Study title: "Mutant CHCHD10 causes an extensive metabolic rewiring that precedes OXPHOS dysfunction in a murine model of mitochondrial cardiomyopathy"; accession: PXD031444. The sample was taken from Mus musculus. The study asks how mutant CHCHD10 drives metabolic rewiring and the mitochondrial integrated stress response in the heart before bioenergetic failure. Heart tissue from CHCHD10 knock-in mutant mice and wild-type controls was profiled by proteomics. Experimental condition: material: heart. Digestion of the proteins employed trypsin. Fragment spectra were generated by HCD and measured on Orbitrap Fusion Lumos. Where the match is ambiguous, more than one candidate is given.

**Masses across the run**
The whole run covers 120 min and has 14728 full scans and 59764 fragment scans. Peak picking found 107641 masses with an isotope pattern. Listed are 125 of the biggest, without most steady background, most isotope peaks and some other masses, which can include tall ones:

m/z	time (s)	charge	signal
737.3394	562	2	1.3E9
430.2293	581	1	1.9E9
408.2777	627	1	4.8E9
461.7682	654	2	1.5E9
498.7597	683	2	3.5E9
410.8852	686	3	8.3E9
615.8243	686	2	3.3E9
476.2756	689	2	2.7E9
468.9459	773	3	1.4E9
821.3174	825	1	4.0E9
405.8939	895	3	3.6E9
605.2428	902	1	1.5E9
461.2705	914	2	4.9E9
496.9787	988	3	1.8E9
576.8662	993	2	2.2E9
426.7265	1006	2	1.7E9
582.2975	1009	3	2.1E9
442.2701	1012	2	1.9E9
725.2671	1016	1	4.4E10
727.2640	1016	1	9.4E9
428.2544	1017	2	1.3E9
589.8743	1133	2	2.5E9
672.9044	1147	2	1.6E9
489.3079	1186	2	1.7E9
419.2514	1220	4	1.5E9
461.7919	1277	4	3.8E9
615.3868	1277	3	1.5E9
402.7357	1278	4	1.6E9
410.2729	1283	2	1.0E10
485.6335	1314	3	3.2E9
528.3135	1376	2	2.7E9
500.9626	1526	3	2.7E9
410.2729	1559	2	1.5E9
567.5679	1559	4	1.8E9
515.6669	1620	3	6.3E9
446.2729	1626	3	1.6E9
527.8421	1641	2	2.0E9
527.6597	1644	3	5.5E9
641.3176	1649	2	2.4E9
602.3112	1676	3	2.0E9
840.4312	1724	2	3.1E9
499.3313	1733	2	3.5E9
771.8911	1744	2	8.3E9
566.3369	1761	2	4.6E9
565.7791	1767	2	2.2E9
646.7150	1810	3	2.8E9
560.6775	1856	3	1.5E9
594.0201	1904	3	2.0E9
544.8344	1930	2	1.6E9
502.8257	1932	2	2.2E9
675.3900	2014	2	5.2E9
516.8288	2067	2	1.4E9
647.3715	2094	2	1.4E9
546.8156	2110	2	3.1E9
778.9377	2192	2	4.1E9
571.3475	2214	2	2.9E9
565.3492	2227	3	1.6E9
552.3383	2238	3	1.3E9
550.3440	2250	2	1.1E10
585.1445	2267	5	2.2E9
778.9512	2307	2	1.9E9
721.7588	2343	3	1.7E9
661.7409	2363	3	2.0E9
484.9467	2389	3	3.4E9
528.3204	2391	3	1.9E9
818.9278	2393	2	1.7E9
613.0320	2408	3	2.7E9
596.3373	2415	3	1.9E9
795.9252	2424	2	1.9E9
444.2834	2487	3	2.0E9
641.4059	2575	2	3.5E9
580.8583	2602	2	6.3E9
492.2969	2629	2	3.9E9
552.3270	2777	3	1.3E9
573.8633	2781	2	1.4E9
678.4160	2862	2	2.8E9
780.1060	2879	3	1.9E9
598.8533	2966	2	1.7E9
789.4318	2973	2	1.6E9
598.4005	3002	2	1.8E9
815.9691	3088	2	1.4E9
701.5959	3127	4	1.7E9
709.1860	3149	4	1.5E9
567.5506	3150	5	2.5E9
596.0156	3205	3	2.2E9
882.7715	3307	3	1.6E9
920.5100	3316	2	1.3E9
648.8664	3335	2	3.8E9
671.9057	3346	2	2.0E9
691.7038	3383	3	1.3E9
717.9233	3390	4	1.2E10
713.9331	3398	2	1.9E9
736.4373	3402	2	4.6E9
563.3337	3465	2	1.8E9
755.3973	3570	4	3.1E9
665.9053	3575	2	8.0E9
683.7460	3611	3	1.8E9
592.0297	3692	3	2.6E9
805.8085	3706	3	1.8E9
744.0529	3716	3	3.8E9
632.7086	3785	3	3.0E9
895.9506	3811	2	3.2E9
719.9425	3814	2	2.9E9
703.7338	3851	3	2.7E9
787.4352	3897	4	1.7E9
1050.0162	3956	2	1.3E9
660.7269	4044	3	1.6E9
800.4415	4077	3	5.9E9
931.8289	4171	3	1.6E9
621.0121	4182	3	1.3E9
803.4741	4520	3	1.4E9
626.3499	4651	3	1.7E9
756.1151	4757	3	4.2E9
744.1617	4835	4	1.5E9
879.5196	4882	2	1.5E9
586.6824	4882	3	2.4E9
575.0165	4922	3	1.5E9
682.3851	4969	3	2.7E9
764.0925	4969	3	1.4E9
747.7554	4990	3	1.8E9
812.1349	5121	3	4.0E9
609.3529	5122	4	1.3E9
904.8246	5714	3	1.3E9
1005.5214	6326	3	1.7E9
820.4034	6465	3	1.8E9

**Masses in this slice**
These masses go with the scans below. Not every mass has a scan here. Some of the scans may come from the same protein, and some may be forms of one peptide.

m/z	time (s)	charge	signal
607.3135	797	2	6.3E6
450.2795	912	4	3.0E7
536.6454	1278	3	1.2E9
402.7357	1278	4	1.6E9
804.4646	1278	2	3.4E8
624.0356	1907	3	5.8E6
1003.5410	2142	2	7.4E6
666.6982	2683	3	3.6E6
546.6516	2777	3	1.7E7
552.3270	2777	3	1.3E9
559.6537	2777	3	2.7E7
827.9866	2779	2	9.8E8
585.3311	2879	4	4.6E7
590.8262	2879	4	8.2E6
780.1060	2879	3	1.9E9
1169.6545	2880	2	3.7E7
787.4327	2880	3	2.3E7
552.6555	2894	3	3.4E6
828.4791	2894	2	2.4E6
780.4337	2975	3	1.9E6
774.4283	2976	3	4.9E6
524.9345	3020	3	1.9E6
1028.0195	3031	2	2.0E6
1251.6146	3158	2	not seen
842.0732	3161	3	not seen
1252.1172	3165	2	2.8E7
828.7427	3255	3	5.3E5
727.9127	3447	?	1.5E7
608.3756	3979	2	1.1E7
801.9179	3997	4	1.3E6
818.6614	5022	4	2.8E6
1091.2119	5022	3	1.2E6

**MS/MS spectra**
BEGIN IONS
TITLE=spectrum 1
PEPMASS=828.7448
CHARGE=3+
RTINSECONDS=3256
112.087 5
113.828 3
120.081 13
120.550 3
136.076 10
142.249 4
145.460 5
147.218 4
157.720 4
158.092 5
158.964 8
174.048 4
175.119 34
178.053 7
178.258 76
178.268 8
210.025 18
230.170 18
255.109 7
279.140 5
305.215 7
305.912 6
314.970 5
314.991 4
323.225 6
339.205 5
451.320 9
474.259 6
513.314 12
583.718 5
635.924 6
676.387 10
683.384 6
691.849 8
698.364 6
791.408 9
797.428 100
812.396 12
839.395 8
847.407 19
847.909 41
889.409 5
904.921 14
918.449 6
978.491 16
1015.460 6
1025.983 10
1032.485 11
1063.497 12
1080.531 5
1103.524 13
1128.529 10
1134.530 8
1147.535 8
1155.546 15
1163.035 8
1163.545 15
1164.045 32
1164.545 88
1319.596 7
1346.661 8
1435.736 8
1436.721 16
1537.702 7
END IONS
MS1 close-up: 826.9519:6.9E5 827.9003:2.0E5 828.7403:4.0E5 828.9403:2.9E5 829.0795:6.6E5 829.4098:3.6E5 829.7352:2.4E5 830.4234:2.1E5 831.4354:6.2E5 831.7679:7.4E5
Sequences that fit:
  [TMTpro]-ELEDRFASEANGYQD[Dehydrated]NIAR, 0.85
From: Desmin (Des, P31001)
Ion assignments:
* 112.09 = imm R-17
* 120.08 = imm F
* 136.08 = imm Y
* 158.09 = y1-17
* 175.12 = y1
* 305.22 = tag ion
* 474.26 = b5^2
* 676.39 = b3
* 698.36 = y6
* 791.41 = b4
* 812.40 = b12^2
* 847.41 = y15^2
* 904.92 = y16^2
* 918.45 = y8
* 1015.46 = y9-17
* 1025.98 = y18^2
* 1032.49 = y9
* 1063.50 = b16^2
* 1103.52 = y10
* 1155.55 = b18^2
* 1319.60 = y12
* 1537.70 = y14

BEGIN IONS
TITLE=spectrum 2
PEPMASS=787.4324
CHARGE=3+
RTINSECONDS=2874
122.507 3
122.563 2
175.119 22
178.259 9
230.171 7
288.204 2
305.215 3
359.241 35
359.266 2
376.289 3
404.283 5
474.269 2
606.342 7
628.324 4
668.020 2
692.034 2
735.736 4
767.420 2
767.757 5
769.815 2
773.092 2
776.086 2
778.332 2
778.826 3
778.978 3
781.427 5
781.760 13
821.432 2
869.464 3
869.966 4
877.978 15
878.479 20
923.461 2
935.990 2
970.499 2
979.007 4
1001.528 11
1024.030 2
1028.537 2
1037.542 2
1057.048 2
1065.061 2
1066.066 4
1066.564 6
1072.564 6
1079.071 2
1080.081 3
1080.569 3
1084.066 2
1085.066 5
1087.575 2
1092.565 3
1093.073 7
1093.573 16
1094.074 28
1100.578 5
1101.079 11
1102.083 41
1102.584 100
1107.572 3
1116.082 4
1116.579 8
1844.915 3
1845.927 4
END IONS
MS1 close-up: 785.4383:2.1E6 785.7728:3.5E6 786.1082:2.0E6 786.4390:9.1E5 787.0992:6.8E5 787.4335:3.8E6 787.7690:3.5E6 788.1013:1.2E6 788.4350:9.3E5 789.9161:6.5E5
Sequences that fit: not identified

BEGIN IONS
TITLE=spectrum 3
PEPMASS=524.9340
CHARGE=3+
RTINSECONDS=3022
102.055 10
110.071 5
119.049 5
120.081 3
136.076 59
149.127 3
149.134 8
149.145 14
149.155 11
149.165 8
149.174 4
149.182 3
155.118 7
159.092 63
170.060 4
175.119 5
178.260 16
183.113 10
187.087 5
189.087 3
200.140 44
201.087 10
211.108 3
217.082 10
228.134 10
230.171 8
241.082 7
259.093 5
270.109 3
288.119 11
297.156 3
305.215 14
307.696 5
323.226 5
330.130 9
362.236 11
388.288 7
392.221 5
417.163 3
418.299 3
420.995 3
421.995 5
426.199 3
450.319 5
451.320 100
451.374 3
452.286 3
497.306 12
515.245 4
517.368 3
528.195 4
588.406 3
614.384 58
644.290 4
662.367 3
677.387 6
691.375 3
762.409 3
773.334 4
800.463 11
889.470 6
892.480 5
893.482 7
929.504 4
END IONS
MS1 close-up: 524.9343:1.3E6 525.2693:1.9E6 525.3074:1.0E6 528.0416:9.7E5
Sequences that fit:
  NISEAEEWYK[TMTpro], 0.99
From: Desmin (Des, P31001)
Ion assignments:
* 102.06 = imm E
* 136.08 = imm Y
* 159.09 = imm W
* 189.09 = internal SE-28
* 200.14 = a2
* 201.09 = internal EA
* 211.11 = b2-17
* 217.08 = internal SE
* 228.13 = b2
* 241.08 = internal EE-18
* 259.09 = internal EE
* 270.11 = internal SEA-18
* 288.12 = internal SEA
* 297.16 = b3-18
* 305.22 = tag ion
* 307.70 = y2^2
* 330.13 = internal EAE
* 392.22 = y3-17^2
* 417.16 = internal SEAE
* 426.20 = b4-18
* 451.32 = y1
* 515.25 = b5
* 614.38 = y2
* 644.29 = b6
* 773.33 = b7
* 800.46 = y3
* 929.50 = y4

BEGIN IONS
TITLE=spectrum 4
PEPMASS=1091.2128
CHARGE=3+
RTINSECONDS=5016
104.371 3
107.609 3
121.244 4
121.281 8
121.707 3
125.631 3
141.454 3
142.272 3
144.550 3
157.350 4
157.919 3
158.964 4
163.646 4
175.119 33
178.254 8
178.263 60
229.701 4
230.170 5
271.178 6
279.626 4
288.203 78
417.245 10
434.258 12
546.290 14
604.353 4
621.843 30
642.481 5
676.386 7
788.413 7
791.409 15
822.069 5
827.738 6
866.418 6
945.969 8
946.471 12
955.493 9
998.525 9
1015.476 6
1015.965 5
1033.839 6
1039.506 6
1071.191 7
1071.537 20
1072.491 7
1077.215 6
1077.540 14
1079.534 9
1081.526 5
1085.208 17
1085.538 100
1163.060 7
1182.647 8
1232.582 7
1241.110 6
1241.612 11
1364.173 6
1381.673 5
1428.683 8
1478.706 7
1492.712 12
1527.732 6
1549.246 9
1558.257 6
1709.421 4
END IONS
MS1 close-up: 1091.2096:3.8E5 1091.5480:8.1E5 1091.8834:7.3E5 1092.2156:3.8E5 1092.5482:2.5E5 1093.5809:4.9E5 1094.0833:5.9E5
Relative to scan 1, this peptide measures about 787.40 Da heavier. The peaks in common include scan 1's b3, b4 and y1. Shifted by that mass, divided by the ion's charge: scan 1's b18^2 to 1549.25 (b24^2 here), y15^2 to 1241.11 (y21^2 here).
Sequences that fit:
  [TMTpro]-ELEDRFASEANGYQDNIARLEEEIR, 0.99
From: Desmin (Des, P31001)
Ion assignments:
* 175.12 = y1
* 271.18 = y2-17
* 288.20 = y2
* 417.25 = y3
* 434.26 = b1
* 546.29 = y4
* 621.84 = y10^2
* 676.39 = b3
* 788.41 = y6
* 791.41 = b4
* 945.97 = y16^2
* 946.47 = y16^2 M+1
* 998.53 = y8-17
* 1015.48 = b15^2
* 1072.49 = b16^2
* 1085.21 = parent-18^3
* 1085.54 = parent-17^3
* 1163.06 = y20^2
* 1241.11 = y21^2
* 1241.61 = y21^2 M+1
* 1492.71 = b23^2
* 1549.25 = b24^2

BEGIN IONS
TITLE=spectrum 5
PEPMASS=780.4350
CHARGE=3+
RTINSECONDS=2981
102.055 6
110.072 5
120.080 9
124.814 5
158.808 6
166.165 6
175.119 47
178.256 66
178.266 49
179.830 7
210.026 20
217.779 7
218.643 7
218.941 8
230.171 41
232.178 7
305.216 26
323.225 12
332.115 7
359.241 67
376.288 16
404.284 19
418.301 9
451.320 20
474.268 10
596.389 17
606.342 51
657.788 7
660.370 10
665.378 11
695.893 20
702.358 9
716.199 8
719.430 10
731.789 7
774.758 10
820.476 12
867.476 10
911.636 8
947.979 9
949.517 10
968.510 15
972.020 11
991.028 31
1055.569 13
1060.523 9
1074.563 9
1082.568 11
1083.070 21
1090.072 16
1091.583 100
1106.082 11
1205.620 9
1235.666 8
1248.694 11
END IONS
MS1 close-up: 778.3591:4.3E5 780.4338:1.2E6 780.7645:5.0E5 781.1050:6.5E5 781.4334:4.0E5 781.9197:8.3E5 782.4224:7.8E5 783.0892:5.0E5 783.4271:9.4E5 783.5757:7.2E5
Sequences that fit:
  [TMTpro]-VSDLTQ[Deamidated]AANK[TMTpro]NNDALR, 0.99
From: Desmin (Des, P31001)
Ion assignments:
* 175.12 = y1
* 305.22 = tag ion
* 359.24 = y3
* 376.29 = a1
* 404.28 = b1
* 474.27 = y4
* 606.34 = b3
* 660.37 = y9^2
* 695.89 = y10^2
* 702.36 = y6
* 719.43 = b4
* 774.76 = parent-17^3
* 820.48 = b5
* 867.48 = y13^2
* 949.52 = b6
* 968.51 = y15^2
* 991.03 = b13^2
* 1074.56 = b8-17
* 1083.07 = b15^2
* 1091.58 = b8
* 1205.62 = b9
* 1248.69 = y8

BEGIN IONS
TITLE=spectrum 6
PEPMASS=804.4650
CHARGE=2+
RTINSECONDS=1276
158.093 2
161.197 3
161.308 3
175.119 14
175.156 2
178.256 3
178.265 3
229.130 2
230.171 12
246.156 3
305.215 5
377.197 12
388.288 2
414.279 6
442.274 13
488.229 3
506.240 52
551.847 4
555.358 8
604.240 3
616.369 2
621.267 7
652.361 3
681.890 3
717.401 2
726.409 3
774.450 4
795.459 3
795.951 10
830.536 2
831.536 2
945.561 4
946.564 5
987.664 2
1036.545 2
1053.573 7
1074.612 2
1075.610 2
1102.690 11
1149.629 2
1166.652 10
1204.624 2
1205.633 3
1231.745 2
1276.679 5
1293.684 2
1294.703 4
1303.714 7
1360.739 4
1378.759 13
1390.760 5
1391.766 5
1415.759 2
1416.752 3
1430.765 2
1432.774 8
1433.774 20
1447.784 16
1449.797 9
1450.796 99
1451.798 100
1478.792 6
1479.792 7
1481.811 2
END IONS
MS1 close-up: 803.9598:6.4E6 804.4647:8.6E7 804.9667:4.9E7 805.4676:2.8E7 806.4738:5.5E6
Sequences that fit:
  [TMTpro]-HLK[TMTpro]DEMAR, 0.99
From: Desmin (Des, P31001)
Ion assignments:
* 158.09 = y1-17
* 175.12 = y1
* 229.13 = y2-17
* 246.16 = y2
* 305.22 = tag ion
* 377.20 = y3
* 414.28 = a1
* 442.27 = b1
* 488.23 = y4-18
* 506.24 = y4
* 551.85 = b4^2
* 555.36 = b2
* 604.24 = y5-17
* 616.37 = b5^2
* 621.27 = y5
* 681.89 = b6^2
* 717.40 = b7^2
* 795.46 = parent-18^2
* 795.95 = parent-17^2
* 987.66 = b3
* 1036.55 = y6-17
* 1053.57 = y6
* 1102.69 = b4
* 1149.63 = y7-17
* 1166.65 = y7

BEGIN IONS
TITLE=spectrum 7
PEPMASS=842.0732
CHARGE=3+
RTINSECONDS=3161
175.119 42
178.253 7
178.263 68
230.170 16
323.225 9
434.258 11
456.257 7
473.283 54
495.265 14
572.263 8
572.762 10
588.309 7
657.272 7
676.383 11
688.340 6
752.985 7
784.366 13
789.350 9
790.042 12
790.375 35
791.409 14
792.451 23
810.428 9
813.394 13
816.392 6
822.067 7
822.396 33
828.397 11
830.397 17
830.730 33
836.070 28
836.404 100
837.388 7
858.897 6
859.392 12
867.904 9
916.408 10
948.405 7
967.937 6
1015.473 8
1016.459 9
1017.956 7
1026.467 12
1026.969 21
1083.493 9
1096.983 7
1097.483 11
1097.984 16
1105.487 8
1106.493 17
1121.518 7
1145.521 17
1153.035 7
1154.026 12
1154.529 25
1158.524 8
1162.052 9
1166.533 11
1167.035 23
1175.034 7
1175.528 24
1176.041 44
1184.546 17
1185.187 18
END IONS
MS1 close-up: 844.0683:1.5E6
Against scan 1, the neutral mass is about 39.99 Da heavier. Shared peaks include that scan's b3, b4 and y1. Moved by the same mass, divided by the ion's charge: scan 1's b16^2 to 1083.49.
Sequences that fit:
  [TMTpro]-ELEDRFASEANGYQDNIAR plus a sodium ion in place of a proton (+21.982 Da), site not determined, 0.90
From: Desmin (Des, P31001)
Ion assignments:
* 175.12 = y1
* 434.26 = b1
* 456.26 = y4-17
* 473.28 = y4
* 588.31 = y5
* 676.38 = b3
* 789.35 = y14^2
* 791.41 = b4
* 836.07 = parent-18^3
* 836.40 = parent-17^3
* 858.90 = y15-17^2
* 859.39 = y15-17^2 M+1
* 916.41 = y16-17^2
* 1017.96 = b15-17^2
* 1026.47 = b15^2
* 1026.97 = b15^2 M+1
* 1083.49 = b16^2
* 1121.52 = y10
* 1166.53 = b18-18^2
* 1167.04 = b18-17^2

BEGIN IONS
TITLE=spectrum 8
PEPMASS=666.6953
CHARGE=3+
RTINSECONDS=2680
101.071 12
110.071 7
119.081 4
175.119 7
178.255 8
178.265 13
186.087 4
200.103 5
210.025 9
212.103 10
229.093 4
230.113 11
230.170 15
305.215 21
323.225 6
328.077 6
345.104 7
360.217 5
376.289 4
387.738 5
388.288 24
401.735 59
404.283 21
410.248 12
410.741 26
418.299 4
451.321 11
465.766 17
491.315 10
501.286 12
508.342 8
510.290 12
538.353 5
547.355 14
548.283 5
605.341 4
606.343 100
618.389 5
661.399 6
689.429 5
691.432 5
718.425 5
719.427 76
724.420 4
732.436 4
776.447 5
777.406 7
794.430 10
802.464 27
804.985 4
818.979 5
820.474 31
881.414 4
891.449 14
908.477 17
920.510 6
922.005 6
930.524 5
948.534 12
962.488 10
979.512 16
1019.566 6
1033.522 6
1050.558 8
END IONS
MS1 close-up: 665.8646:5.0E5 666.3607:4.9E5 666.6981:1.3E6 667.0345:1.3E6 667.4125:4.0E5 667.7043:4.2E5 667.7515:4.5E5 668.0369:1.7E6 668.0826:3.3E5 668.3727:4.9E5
Relative to scan 5, the neutral mass is about 341.22 Da lighter. The peaks in common include scan 5's b1, b3, b4 and b5.
Sequences that fit:
  [TMTpro]-VSDLTQAANK[TMTpro]NND, 0.99
From: Desmin (Des, P31001)
Ion assignments:
* 101.07 = imm Q
* 186.09 = internal AN
* 200.10 = internal QA
* 212.10 = internal TQ-18
* 229.09 = internal NN
* 230.11 = internal TQ
* 305.22 = tag ion
* 345.10 = y3-17
* 376.29 = a1
* 404.28 = b1
* 491.32 = b2
* 547.36 = internal NK[TMTpro]
* 606.34 = b3
* 618.39 = internal ANK[TMTpro]
* 661.40 = internal NK[TMTpro]N
* 689.43 = internal AANK[TMTpro]
* 691.43 = a4
* 719.43 = b4
* 732.44 = internal ANK[TMTpro]N
* 777.41 = y4-17
* 794.43 = y4
* 802.46 = b5-18
* 818.98 = b10^2
* 820.47 = b5
* 891.45 = y5-17
* 908.48 = y5
* 930.52 = b6-18
* 948.53 = b6
* 962.49 = y6-17
* 979.51 = y6
* 1019.57 = b7
* 1033.52 = y7-17
* 1050.56 = y7

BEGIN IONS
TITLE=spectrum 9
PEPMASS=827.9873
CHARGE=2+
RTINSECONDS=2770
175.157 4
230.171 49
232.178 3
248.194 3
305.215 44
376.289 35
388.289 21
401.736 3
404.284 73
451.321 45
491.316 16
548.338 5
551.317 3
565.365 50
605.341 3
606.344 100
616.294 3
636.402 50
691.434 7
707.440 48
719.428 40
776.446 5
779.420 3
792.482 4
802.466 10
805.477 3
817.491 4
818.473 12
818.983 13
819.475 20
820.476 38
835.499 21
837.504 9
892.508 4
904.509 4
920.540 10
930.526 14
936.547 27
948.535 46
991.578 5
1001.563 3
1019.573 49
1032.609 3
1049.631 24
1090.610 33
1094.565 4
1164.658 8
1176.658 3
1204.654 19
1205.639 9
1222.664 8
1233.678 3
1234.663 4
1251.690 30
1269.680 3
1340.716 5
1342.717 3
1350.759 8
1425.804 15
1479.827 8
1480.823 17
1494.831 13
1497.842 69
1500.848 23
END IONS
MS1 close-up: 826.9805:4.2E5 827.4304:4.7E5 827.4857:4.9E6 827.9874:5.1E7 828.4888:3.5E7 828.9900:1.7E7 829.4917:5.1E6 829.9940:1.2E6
Against scan 8, this peptide measures about 343.10 Da lighter. Shared peaks include that scan's b1, b2, b3, b4, b5, b6 and b7. Shifted by that mass: that scan's y4 to 451.32 (y1 here), y5 to 565.37 (y2 here), y6 to 636.40 (y3 here), y7 to 707.44 (y4 here).
Sequences that fit:
  [TMTpro]-VSDLTQAANK[TMTpro], 0.99
From: Desmin (Des, P31001)
Ion assignments:
* 305.22 = tag ion
* 376.29 = a1
* 404.28 = b1
* 451.32 = y1
* 491.32 = b2
* 548.34 = y2-17
* 565.37 = y2
* 606.34 = b3
* 636.40 = y3
* 691.43 = a4
* 707.44 = y4
* 719.43 = b4
* 792.48 = a5
* 802.47 = b5-18
* 818.47 = y5-17
* 818.98 = parent-18^2
* 819.48 = parent-17^2
* 820.48 = b5
* 835.50 = y5
* 920.54 = a6
* 930.53 = b6-18
* 936.55 = y6
* 948.54 = b6
* 991.58 = a7
* 1001.56 = b7-18
* 1019.57 = b7
* 1032.61 = y7-17
* 1049.63 = y7
* 1090.61 = b8
* 1164.66 = y8
* 1176.66 = a9
* 1204.65 = b9
* 1233.68 = y9-18
* 1234.66 = y9-17
* 1251.69 = y9

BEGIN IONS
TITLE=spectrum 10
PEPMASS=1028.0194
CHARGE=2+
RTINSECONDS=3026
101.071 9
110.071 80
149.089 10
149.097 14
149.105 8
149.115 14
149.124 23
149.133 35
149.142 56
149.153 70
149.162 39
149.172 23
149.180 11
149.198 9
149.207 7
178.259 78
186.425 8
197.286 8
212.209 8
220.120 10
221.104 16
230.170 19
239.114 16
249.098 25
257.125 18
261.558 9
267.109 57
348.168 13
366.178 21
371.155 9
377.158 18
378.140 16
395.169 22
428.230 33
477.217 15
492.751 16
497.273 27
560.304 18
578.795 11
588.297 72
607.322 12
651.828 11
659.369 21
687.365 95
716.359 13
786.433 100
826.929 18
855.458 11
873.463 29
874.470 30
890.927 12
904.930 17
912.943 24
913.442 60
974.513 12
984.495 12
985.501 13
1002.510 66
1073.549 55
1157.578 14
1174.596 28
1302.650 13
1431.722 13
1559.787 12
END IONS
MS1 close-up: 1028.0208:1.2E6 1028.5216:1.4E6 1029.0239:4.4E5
Sequences that fit:
  [TMTpro]-D[Dehydrated]GEVVSEATQQQHEVL, 0.55
  [TMTpro]-DGE[Dehydrated]VVSEATQQQHEVL, 0.35
The site of the modification is ambiguous.
From: Desmin (Des, P31001)
Ion assignments for the first candidate:
* 101.07 = imm Q
* 110.07 = imm H
* 348.17 = internal HEV-18
* 366.18 = internal HEV
* 377.16 = internal QHE-18
* 395.17 = internal QHE
* 497.27 = y4
* 560.30 = a3
* 588.30 = b3
* 607.32 = y5-18
* 659.37 = a4
* 687.37 = b4
* 786.43 = b5
* 855.46 = b6-18
* 873.46 = b6
* 874.47 = b6 M+1
* 912.94 = b14^2
* 974.51 = a7
* 984.50 = b7-18
* 985.50 = b7-18 M+1
* 1002.51 = b7
* 1073.55 = b8
* 1174.60 = b9
* 1302.65 = b10

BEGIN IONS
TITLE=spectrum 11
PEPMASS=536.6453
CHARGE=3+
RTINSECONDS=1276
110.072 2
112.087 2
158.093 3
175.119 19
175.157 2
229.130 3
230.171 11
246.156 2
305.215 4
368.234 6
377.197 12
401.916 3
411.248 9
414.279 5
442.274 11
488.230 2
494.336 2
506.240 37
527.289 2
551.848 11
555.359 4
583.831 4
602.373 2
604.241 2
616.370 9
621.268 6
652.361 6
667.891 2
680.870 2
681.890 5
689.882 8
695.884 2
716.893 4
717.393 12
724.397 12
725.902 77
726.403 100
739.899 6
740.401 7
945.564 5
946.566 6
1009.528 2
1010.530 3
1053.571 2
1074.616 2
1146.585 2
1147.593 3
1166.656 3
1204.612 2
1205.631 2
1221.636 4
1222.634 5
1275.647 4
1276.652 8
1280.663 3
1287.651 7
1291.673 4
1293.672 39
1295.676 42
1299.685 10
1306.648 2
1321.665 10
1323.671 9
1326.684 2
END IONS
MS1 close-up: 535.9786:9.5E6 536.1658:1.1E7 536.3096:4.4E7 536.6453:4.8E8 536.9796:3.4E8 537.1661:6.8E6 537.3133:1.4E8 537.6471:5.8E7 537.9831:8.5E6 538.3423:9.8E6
Same neutral mass as scan 6, at another charge and at about the same time. Shared peaks include scan 6's b6^2, y1, y2, y3, y4, y5, y6 and y7.
Sequences that fit:
  [TMTpro]-HLK[TMTpro]DEMAR, 0.99
From: Desmin (Des, P31001)
Ion assignments:
* 110.07 = imm H
* 112.09 = imm R-17
* 158.09 = y1-17
* 175.12 = y1
* 229.13 = y2-17
* 246.16 = y2
* 305.22 = tag ion
* 377.20 = y3
* 414.28 = a1
* 442.27 = b1
* 488.23 = y4-18
* 494.34 = b3^2
* 506.24 = y4
* 527.29 = y6^2
* 551.85 = b4^2
* 555.36 = b2
* 583.83 = y7^2
* 604.24 = y5-17
* 616.37 = b5^2
* 621.27 = y5
* 681.89 = b6^2
* 1053.57 = y6
* 1166.66 = y7

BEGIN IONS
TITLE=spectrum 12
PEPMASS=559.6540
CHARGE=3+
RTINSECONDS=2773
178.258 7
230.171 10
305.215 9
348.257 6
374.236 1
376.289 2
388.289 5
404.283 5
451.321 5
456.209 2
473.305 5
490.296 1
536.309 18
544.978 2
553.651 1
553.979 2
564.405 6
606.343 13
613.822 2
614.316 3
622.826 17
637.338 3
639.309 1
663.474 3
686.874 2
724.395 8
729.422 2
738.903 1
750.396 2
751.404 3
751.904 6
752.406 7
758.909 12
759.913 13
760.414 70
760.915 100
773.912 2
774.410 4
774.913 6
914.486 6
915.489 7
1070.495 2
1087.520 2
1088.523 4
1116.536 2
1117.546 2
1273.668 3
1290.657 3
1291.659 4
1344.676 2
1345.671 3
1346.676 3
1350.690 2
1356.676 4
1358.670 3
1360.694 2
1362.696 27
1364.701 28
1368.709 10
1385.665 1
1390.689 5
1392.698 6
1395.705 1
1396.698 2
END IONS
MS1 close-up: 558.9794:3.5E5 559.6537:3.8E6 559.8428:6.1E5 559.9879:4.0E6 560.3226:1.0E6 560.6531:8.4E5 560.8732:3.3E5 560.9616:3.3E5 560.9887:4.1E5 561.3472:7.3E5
Sequences that fit: none found

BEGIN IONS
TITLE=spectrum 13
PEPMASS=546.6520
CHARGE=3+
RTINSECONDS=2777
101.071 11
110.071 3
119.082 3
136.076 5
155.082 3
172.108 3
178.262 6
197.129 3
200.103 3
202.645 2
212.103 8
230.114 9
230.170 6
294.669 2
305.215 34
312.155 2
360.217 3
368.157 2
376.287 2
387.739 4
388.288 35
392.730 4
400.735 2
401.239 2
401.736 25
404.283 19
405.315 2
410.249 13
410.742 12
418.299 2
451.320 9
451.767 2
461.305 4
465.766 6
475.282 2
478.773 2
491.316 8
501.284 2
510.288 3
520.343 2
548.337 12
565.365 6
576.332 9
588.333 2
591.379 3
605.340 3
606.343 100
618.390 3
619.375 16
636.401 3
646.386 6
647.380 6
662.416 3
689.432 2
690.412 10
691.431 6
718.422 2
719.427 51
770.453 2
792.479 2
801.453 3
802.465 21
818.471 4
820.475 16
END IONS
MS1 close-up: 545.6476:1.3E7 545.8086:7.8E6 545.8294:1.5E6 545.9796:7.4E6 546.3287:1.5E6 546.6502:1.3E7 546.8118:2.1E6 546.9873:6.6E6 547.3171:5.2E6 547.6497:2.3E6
Sequences that fit: no reliable match

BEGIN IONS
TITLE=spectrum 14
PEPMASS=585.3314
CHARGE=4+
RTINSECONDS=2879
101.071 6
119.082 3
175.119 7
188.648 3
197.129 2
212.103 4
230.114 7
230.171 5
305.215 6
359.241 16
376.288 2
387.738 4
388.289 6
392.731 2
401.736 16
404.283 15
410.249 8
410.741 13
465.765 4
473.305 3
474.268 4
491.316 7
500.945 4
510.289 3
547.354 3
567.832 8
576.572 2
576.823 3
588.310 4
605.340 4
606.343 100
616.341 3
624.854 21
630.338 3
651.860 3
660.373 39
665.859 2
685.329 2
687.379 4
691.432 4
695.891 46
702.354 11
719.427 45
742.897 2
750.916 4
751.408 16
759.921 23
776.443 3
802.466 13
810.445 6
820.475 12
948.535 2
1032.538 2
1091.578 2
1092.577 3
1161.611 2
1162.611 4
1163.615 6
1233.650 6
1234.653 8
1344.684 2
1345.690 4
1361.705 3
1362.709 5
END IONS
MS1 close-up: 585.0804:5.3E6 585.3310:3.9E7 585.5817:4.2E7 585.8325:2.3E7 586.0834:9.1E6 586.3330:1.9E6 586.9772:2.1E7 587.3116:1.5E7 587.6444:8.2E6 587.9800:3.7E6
Against scan 5, the neutral mass is about 0.99 Da lighter. The peaks in common include that scan's b4, b5, y1, y3, y4, y6, y9^2 and y10^2. Moved by the same mass: scan 5's b6 to 948.54.
Sequences that fit:
  [TMTpro]-VSDLTQAANK[TMTpro]NNDALR, 0.99
From: Desmin (Des, P31001)
Ion assignments:
* 101.07 = imm Q
* 175.12 = y1
* 212.10 = internal TQ-18
* 230.11 = internal TQ
* 305.22 = tag ion
* 359.24 = y3
* 376.29 = a1
* 404.28 = b1
* 473.31 = b2-18
* 474.27 = y4
* 491.32 = b2
* 547.35 = internal NK[TMTpro]
* 567.83 = y7^2
* 588.31 = y5
* 606.34 = b3
* 616.34 = y8-17^2
* 624.85 = y8^2
* 651.86 = y9-17^2
* 660.37 = y9^2
* 685.33 = y6-17
* 687.38 = y10-17^2
* 691.43 = a4
* 695.89 = y10^2
* 702.35 = y6
* 719.43 = b4
* 750.92 = y11-18^2
* 751.41 = y11-17^2
* 759.92 = y11^2
* 802.47 = b5-18
* 810.45 = y12^2
* 820.48 = b5
* 948.54 = b6

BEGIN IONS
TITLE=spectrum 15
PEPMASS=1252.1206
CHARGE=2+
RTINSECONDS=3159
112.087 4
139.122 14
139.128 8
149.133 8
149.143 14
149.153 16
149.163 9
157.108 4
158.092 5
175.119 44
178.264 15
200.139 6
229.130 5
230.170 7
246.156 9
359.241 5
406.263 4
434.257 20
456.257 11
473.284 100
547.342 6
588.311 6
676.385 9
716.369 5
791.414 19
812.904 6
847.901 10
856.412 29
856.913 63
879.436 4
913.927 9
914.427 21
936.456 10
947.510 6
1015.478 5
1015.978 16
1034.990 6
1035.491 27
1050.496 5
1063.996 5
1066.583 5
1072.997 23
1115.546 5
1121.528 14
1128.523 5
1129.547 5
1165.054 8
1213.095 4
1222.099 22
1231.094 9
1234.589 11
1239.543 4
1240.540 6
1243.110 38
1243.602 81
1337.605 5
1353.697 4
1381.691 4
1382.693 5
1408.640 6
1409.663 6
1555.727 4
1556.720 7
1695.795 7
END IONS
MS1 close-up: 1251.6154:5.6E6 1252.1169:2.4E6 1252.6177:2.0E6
Sequences that fit:
  [TMTpro]-ELEDRFASEANGYQDNIAR at M+1, 0.99
From: Desmin (Des, P31001)
Ion assignments:
* 112.09 = imm R-17
* 157.11 = y1-18
* 158.09 = y1-17
* 175.12 = y1
* 229.13 = y2-17
* 246.16 = y2
* 359.24 = y3
* 406.26 = a1
* 434.26 = b1
* 456.26 = y4-17
* 473.28 = y4
* 547.34 = b2
* 588.31 = y5
* 676.39 = b3
* 716.37 = y6
* 791.41 = b4
* 847.90 = y15-17^2
* 856.41 = y15^2
* 856.91 = y15^2 M+1
* 879.44 = y7
* 913.93 = y16^2
* 914.43 = y16^2 M+1
* 936.46 = y8
* 947.51 = b5
* 1015.48 = b15^2
* 1015.98 = b15^2 M+1
* 1034.99 = y18^2
* 1035.49 = y18^2 M+1
* 1050.50 = y9
* 1064.00 = b16-17^2
* 1121.53 = y10
* 1243.11 = parent-17^2
* 1243.60 = parent-17^2 M+1
* 1337.61 = y12
* 1353.70 = a9
* 1381.69 = b9
* 1382.69 = b9 M+1
* 1408.64 = y13
* 1555.73 = y14
* 1556.72 = y14 M+1

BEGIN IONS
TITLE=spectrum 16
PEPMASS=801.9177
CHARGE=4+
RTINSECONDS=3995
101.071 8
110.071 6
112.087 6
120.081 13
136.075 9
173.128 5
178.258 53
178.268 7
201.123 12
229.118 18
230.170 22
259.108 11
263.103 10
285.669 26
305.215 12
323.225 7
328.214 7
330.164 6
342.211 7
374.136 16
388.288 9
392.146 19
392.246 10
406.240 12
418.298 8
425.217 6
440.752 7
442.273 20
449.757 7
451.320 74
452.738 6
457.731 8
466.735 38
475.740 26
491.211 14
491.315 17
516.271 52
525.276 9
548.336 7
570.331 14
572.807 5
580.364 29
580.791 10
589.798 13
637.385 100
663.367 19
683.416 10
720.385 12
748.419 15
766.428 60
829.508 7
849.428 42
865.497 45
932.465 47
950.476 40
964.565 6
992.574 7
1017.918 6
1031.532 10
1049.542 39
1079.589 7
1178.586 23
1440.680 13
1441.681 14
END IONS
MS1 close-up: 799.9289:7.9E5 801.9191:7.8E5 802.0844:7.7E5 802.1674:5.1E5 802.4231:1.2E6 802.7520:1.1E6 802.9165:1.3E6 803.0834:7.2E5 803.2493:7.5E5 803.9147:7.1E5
Sequences that fit:
  [TMTpro]-HQIQSYTC[Carbamidomethyl]EIDALK[TMTpro]GTNDSLM[Oxidation]R, 0.90
From: Desmin (Des, P31001)
Ion assignments:
* 101.07 = imm Q
* 110.07 = imm H
* 112.09 = imm R-17
* 136.08 = imm Y
* 285.67 = b2^2
* 305.22 = tag ion
* 342.21 = b3^2
* 406.24 = b4^2
* 440.75 = b5-18^2
* 442.27 = b1
* 449.76 = b5^2
* 570.33 = b2
* 572.81 = b7-18^2
* 683.42 = b3
* 932.47 = b13^2
Further peaks fit a co-eluting peptide: [TMTpro]-SVGDGETVEFDVVEGEK[TMTpro] (3+), giving y1 451.32, b2 491.32, b3 548.34, y2 580.36, y3 637.39, b4 663.37, b5 720.39, y4 766.43, b6 849.43, y5 865.50, b7 950.48, y6 964.57, b8 1049.54, y7 1079.59, b9 1178.59, b11 1440.68

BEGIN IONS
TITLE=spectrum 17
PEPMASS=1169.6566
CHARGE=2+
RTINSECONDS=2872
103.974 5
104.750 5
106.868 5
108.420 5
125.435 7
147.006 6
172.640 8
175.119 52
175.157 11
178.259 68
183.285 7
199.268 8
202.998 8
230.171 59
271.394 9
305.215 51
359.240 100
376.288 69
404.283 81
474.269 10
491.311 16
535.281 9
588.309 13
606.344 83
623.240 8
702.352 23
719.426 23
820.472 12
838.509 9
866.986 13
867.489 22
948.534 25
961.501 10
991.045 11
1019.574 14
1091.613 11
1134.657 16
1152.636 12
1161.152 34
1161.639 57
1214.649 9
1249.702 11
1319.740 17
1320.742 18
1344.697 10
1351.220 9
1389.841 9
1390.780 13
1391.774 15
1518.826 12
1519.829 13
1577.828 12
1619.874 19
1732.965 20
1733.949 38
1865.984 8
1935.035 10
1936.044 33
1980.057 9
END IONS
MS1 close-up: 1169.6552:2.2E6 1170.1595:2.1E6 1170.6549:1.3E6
Same neutral mass as scan 14, in a different charge state and at about the same time. Shared peaks include that scan's b4, b5, b6, y1, y3, y4, y5 and y6.
Sequences that fit:
  [TMTpro]-VSDLTQAANK[TMTpro]NNDALR, 0.99
From: Desmin (Des, P31001)
Ion assignments:
* 175.12 = y1
* 305.22 = tag ion
* 359.24 = y3
* 376.29 = a1
* 404.28 = b1
* 474.27 = y4
* 491.31 = b2
* 588.31 = y5
* 606.34 = b3
* 702.35 = y6
* 719.43 = b4
* 820.47 = b5
* 866.99 = y13^2
* 867.49 = b11-17^2
* 948.53 = b6
* 1019.57 = b7
* 1134.66 = y7
* 1161.15 = parent-17^2
* 1319.74 = y9
* 1320.74 = y9 M+1
* 1390.78 = y10
* 1391.77 = y10 M+1
* 1518.83 = y11
* 1519.83 = y11 M+1
* 1619.87 = y12
* 1732.97 = y13
* 1733.95 = b11-17
* 1935.04 = y15
* 1980.06 = b13

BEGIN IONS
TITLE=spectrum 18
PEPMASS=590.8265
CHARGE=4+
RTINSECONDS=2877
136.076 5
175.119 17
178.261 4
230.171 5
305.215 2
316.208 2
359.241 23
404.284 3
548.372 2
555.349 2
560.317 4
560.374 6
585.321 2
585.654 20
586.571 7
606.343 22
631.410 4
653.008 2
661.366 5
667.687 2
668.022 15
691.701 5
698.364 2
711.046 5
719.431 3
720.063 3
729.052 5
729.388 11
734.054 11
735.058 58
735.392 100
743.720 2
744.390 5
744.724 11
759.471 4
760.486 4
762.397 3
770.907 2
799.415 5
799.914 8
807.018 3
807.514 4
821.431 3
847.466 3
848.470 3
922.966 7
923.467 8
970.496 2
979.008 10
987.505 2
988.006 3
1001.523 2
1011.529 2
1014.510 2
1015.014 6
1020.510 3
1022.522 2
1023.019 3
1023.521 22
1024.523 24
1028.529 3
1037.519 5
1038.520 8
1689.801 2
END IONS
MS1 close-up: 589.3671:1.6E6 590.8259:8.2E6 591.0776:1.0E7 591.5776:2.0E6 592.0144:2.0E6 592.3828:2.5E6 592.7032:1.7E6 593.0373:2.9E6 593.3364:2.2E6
Sequences that fit:
  [TMTpro]-VSDLTQAANK[TMTpro]NNDALR plus a sodium ion in place of a proton (+21.982 Da), site not determined, 0.40
From: Desmin (Des, P31001), if the peptide is right
Ion assignments:
* 175.12 = y1
* 305.22 = tag ion
* 359.24 = y3
* 404.28 = b1
* 585.65 = y13^3
* 586.57 = parent-17^4
* 606.34 = b3
* 653.01 = y15^3
* 698.36 = y10-17^2
* 719.43 = b4
* 762.40 = y11-17^2
* 770.91 = y11^2
* 821.43 = y12^2
* 970.50 = y15-17^2
* 979.01 = y15^2
* 1001.52 = b13^2
* 1028.53 = b14-17^2

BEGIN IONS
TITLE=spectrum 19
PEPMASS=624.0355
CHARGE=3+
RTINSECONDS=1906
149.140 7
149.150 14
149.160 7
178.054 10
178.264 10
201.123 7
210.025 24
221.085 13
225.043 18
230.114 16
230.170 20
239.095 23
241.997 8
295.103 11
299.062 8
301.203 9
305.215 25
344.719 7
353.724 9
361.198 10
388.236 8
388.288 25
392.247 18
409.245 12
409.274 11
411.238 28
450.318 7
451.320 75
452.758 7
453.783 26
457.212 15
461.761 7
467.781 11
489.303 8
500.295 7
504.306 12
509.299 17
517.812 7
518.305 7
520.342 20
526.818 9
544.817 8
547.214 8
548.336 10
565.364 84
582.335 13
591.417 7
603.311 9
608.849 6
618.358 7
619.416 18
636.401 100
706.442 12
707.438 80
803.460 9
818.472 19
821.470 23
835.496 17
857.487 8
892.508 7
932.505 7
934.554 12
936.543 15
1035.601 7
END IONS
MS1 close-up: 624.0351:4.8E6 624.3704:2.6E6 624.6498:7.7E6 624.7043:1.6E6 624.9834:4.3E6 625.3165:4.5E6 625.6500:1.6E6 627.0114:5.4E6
Against scan 9, the neutral mass is about 215.12 Da heavier. The peaks in common include scan 9's y1, y2, y3, y4, y5 and y6. Shifted by that mass: scan 9's b1 to 619.42 (b3 here), b2 to 706.44 (b4 here), b3 to 821.47 (b5 here), b4 to 934.55 (b6 here), b5 to 1035.60 (b7 here).
Sequences that fit:
  SK[TMTpro]VSDLTQAANK[TMTpro], 0.99
From: Desmin (Des, P31001)
Ion assignments:
* 230.11 = internal TQ
* 301.20 = b3-18^2
* 305.22 = tag ion
* 344.72 = b4-18^2
* 353.72 = b4^2
* 411.24 = b5^2
* 451.32 = y1
* 467.78 = b6^2
* 509.30 = b7-18^2
* 518.31 = b7^2
* 520.34 = b2
* 548.34 = y2-17
* 565.36 = y2
* 582.34 = b8^2
* 591.42 = a3
* 608.85 = b9-18^2
* 618.36 = parent-17^3
* 619.42 = b3
* 636.40 = y3
* 706.44 = b4
* 707.44 = y4
* 803.46 = b5-18
* 818.47 = y5-17
* 821.47 = b5
* 835.50 = y5
* 934.55 = b6
* 936.54 = y6
* 1035.60 = b7

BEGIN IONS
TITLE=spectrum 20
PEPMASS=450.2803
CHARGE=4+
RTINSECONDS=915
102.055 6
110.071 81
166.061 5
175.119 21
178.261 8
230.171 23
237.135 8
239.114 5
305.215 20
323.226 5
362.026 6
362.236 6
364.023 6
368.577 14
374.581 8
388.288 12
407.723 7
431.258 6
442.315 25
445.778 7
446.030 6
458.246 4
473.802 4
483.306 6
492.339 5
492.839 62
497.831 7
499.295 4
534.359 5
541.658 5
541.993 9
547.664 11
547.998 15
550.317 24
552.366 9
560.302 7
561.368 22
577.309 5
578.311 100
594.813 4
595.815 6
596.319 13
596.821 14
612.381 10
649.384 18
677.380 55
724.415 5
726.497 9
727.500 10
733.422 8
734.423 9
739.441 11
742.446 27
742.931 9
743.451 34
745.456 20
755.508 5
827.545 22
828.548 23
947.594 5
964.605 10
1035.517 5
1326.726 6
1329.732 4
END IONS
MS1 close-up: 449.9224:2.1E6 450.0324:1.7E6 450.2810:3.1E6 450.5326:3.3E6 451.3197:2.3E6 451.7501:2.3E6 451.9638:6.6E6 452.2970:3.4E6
Sequences that fit:
  [TMTpro]-GSEVHTK[TMTpro]K[TMTpro], 0.99
From: Desmin (Des, P31001)
Ion assignments:
* 102.06 = imm E
* 110.07 = imm H
* 237.14 = internal VH
* 239.11 = internal HT
* 305.22 = tag ion
* 362.24 = b1
* 374.58 = y4^3
* 407.72 = b5^2
* 431.26 = b2-18
* 442.32 = y2^2
* 445.78 = parent-18^4
* 446.03 = parent-18^4 M+1
* 458.25 = b6^2
* 492.84 = y3^2
* 534.36 = internal TK[TMTpro]
* 550.32 = a3
* 552.37 = y4-18^2
* 560.30 = b3-18
* 561.37 = y4^2
* 578.31 = b3
* 649.38 = a4
* 677.38 = b4

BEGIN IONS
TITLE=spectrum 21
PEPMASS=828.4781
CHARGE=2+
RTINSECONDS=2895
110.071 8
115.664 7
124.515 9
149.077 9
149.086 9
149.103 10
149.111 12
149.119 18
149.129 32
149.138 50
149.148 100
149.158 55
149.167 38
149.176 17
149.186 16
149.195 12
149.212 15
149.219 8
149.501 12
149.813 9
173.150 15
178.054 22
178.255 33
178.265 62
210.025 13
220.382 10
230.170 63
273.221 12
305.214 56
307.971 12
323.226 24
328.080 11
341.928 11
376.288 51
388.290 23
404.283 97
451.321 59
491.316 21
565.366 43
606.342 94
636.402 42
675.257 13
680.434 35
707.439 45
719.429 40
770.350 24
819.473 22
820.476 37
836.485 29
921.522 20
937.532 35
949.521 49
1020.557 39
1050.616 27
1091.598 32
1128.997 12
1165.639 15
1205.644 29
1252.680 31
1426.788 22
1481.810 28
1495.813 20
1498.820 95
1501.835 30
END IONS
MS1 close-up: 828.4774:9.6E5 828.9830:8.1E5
Against scan 9, this peptide measures about 0.98 Da heavier. Shared peaks include scan 9's b2, b3, b4, b5, y1, y2, y3 and y4. Shifted by that mass: scan 9's b6 to 949.52, b7 to 1020.56, b8 to 1091.60, b9 to 1205.64, y5 to 836.49.
Sequences that fit:
  [TMTpro]-VSDLTQ[Deamidated]AANK[TMTpro], 0.99
From: Desmin (Des, P31001)
Ion assignments:
* 305.21 = tag ion
* 376.29 = a1
* 404.28 = b1
* 451.32 = y1
* 491.32 = b2
* 565.37 = y2
* 606.34 = b3
* 636.40 = y3
* 707.44 = y4
* 719.43 = b4
* 819.47 = parent-18^2
* 820.48 = b5
* 836.49 = y5
* 921.52 = a6
* 937.53 = y6
* 949.52 = b6
* 1020.56 = b7
* 1050.62 = y7
* 1091.60 = b8
* 1165.64 = y8
* 1205.64 = b9
* 1252.68 = y9

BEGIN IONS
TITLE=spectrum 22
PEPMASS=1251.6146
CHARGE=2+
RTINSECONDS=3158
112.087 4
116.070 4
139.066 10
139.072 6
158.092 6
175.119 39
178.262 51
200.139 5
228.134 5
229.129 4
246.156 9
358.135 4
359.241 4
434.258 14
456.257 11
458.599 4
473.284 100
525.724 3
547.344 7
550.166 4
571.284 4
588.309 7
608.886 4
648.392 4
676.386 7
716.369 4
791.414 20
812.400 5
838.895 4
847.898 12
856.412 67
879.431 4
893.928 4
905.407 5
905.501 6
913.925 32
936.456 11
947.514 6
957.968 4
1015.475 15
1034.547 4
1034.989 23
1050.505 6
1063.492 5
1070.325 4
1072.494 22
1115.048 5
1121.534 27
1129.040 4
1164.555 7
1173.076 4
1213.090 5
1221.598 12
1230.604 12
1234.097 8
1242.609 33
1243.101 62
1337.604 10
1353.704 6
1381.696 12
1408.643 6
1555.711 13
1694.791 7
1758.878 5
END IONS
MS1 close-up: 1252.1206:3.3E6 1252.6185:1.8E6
Relative to scan 1, the neutral mass is about 18.00 Da heavier. Shared peaks include that scan's b3, b4, b12^2 and y1. Moved by the same mass, divided by the ion's charge: scan 1's b16^2 to 1072.49, b18^2 to 1164.56, y6 to 716.37, y8 to 936.46, y9 to 1050.51.
Sequences that fit:
  [TMTpro]-ELEDRFASEANGYQDNIAR, 0.99
From: Desmin (Des, P31001)
Ion assignments:
* 112.09 = imm R-17
* 158.09 = y1-17
* 175.12 = y1
* 200.14 = internal NI-28
* 228.13 = internal NI
* 229.13 = y2-17
* 246.16 = y2
* 358.14 = internal QDN
* 359.24 = y3
* 434.26 = b1
* 456.26 = y4-17
* 473.28 = y4
* 547.34 = b2
* 571.28 = y5-17
* 588.31 = y5
* 648.39 = a3
* 676.39 = b3
* 716.37 = y6
* 791.41 = b4
* 812.40 = b12^2
* 847.90 = y15-17^2
* 856.41 = y15^2
* 879.43 = y7
* 893.93 = b13^2
* 905.41 = y16-17^2
* 913.93 = y16^2
* 936.46 = y8
* 947.51 = b5
* 957.97 = b14^2
* 1015.48 = b15^2
* 1034.99 = y18^2
* 1050.51 = y9
* 1063.49 = b16-18^2
* 1072.49 = b16^2
* 1121.53 = y10
* 1129.04 = b17^2
* 1164.56 = b18^2
* 1242.61 = parent-18^2
* 1243.10 = parent-17^2
* 1337.60 = y12
* 1353.70 = a9
* 1381.70 = b9
* 1408.64 = y13
* 1555.71 = y14
* 1694.79 = y15-17

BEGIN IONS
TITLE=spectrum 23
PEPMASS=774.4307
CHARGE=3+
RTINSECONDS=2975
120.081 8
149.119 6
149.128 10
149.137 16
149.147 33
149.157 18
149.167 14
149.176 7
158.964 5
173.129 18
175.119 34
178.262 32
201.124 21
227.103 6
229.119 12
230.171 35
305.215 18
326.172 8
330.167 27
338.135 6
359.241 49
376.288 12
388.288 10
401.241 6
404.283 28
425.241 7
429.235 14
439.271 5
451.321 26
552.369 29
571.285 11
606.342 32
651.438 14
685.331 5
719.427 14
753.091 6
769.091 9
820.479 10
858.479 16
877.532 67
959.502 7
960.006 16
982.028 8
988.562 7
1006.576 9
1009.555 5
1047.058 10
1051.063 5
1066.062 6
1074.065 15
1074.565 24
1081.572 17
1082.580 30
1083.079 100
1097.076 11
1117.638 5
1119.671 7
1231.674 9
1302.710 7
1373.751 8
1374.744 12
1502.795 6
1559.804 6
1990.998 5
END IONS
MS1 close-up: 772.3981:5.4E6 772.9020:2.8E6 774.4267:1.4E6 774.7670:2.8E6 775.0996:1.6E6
Sequences that fit:
  [TMTpro]-VSDLTQAANK[TMTpro]NN[Ammonia-loss]DALR, 0.45
  [TMTpro]-VSDLTQAANK[TMTpro]N[Ammonia-loss]NDALR, 0.25
The site of the modification is ambiguous.
From: Desmin (Des, P31001), if the peptide is right
Ion assignments for the first candidate:
* 175.12 = y1
* 305.22 = tag ion
* 330.17 = internal DLT
* 359.24 = y3
* 376.29 = a1
* 404.28 = b1
* 571.29 = y5
* 606.34 = b3
* 685.33 = y6
* 719.43 = b4
* 820.48 = b5
* 858.48 = y13^2
* 959.50 = y15^2
* 982.03 = b13^2
* 1117.64 = y7
* 1231.67 = y8
* 1302.71 = y9
* 1373.75 = y10
* 1374.74 = y10 M+1

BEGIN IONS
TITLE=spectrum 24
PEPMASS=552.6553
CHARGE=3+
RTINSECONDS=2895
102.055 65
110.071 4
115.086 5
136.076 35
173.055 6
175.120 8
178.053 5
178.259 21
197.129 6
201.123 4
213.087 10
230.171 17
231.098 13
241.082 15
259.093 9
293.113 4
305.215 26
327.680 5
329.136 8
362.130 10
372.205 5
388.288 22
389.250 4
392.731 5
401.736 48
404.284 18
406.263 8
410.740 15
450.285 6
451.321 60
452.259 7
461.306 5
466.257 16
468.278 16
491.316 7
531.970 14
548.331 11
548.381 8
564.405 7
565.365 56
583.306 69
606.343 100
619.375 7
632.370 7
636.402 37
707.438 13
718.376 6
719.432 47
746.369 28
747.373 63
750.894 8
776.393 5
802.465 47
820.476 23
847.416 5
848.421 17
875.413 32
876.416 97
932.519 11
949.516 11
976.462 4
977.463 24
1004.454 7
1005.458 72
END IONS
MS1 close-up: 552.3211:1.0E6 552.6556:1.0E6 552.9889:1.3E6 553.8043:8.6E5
Same neutral mass as scan 21, in a different charge state and at about the same time. Shared peaks include that scan's b3, b4, b5, b6, y1, y2, y3 and y4.
Sequences that fit:
  [TMTpro]-VSDLTQ[Deamidated]AANK[TMTpro], 0.98
From: Desmin (Des, P31001)
Ion assignments:
* 305.22 = tag ion
* 404.28 = b1
* 451.32 = y1
* 491.32 = b2
* 565.37 = y2
* 606.34 = b3
* 619.38 = y3-17
* 636.40 = y3
* 707.44 = y4
* 719.43 = b4
* 802.47 = b5-18
* 820.48 = b5
* 949.52 = b6

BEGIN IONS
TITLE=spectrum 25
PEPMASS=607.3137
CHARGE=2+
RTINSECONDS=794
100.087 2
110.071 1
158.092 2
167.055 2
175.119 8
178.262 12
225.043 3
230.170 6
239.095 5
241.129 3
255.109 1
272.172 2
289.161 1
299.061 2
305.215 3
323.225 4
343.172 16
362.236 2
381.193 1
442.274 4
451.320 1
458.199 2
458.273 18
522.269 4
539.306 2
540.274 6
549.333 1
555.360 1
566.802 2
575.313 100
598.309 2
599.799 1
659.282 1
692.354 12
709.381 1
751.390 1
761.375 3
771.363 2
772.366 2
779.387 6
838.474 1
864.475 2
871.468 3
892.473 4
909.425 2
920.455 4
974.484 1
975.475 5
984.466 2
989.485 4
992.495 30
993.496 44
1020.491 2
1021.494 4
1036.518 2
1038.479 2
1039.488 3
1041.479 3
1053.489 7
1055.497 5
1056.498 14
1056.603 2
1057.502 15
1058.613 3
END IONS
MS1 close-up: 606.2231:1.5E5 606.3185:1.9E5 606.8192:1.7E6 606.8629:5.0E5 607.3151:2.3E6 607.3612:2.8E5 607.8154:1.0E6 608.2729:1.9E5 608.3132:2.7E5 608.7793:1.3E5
Sequences that fit:
  [TMTpro]-GTNDSLM[Oxidation]R, 0.90
From: Desmin (Des, P31001)
Ion assignments:
* 158.09 = y1-17
* 175.12 = y1
* 305.22 = tag ion
* 362.24 = b1
* 458.27 = y4-64
* 522.27 = y4
* 549.33 = a3
* 575.31 = parent-64^2
* 598.31 = parent-18^2
* 692.35 = b4
* 751.39 = a5
* 761.38 = b5-18
* 779.39 = b5
* 864.48 = a6
* 892.47 = b6
* 1021.49 = b7-18

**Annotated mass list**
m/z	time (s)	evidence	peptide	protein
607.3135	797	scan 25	[TMTpro]-GTNDSLM[Oxidation]R	Des
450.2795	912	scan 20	[TMTpro]-GSEVHTK[TMTpro]K[TMTpro]	Des
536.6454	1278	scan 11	[TMTpro]-HLK[TMTpro]DEMAR	Des
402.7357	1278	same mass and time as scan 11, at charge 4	[TMTpro]-HLK[TMTpro]DEMAR	Des
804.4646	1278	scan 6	[TMTpro]-HLK[TMTpro]DEMAR	Des
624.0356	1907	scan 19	SK[TMTpro]VSDLTQAANK[TMTpro]	Des
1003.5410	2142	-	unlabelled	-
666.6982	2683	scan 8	[TMTpro]-VSDLTQAANK[TMTpro]NND	Des
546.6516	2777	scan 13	unlabelled	-
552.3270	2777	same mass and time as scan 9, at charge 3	[TMTpro]-VSDLTQAANK[TMTpro]	Des
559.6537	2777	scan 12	unlabelled	-
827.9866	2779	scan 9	[TMTpro]-VSDLTQAANK[TMTpro]	Des
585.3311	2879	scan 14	[TMTpro]-VSDLTQAANK[TMTpro]NNDALR	Des
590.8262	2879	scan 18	[TMTpro]-VSDLTQAANK[TMTpro]NNDALR + a sodium ion in place of a proton (+21.982 Da) (site open) (only a guess)	Des, if the peptide is right
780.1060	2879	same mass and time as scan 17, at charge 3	[TMTpro]-VSDLTQAANK[TMTpro]NNDALR	Des
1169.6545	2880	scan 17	[TMTpro]-VSDLTQAANK[TMTpro]NNDALR	Des
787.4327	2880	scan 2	unlabelled	-
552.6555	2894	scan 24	[TMTpro]-VSDLTQ[Deamidated]AANK[TMTpro]	Des
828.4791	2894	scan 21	[TMTpro]-VSDLTQ[Deamidated]AANK[TMTpro]	Des
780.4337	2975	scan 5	[TMTpro]-VSDLTQ[Deamidated]AANK[TMTpro]NNDALR	Des
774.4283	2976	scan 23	[TMTpro]-VSDLTQAANK[TMTpro]NN[Ammonia-loss]DALR (only a guess)	Des, if the peptide is right
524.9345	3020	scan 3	NISEAEEWYK[TMTpro]	Des
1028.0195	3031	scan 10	[TMTpro]-D[Dehydrated]GEVVSEATQQQHEVL (site uncertain)	Des
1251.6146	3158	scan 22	[TMTpro]-ELEDRFASEANGYQDNIAR	Des
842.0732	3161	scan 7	[TMTpro]-ELEDRFASEANGYQDNIAR + a sodium ion in place of a proton (+21.982 Da) (site open)	Des
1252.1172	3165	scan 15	[TMTpro]-ELEDRFASEANGYQDNIAR at M+1	Des
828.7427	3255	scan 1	[TMTpro]-ELEDRFASEANGYQD[Dehydrated]NIAR	Des
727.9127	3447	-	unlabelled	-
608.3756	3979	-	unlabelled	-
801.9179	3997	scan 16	[TMTpro]-HQIQSYTC[Carbamidomethyl]EIDALK[TMTpro]GTNDSLM[Oxidation]R	Des
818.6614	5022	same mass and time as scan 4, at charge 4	[TMTpro]-ELEDRFASEANGYQDNIARLEEEIR	Des
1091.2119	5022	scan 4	[TMTpro]-ELEDRFASEANGYQDNIARLEEEIR	Des

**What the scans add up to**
- Scans 1, 3, 4, 5, 6, 7, 8, 9, 10, 11, 14, 15, 16, 17, 19, 20, 21, 22, 24 and 25: 12 peptides of Desmin (Des, P31001). These scans cover residues 287-314, 325-346, 350-382, 436-443 and 454-469 of its 469 residues. Scans 18 and 23 may belong here too.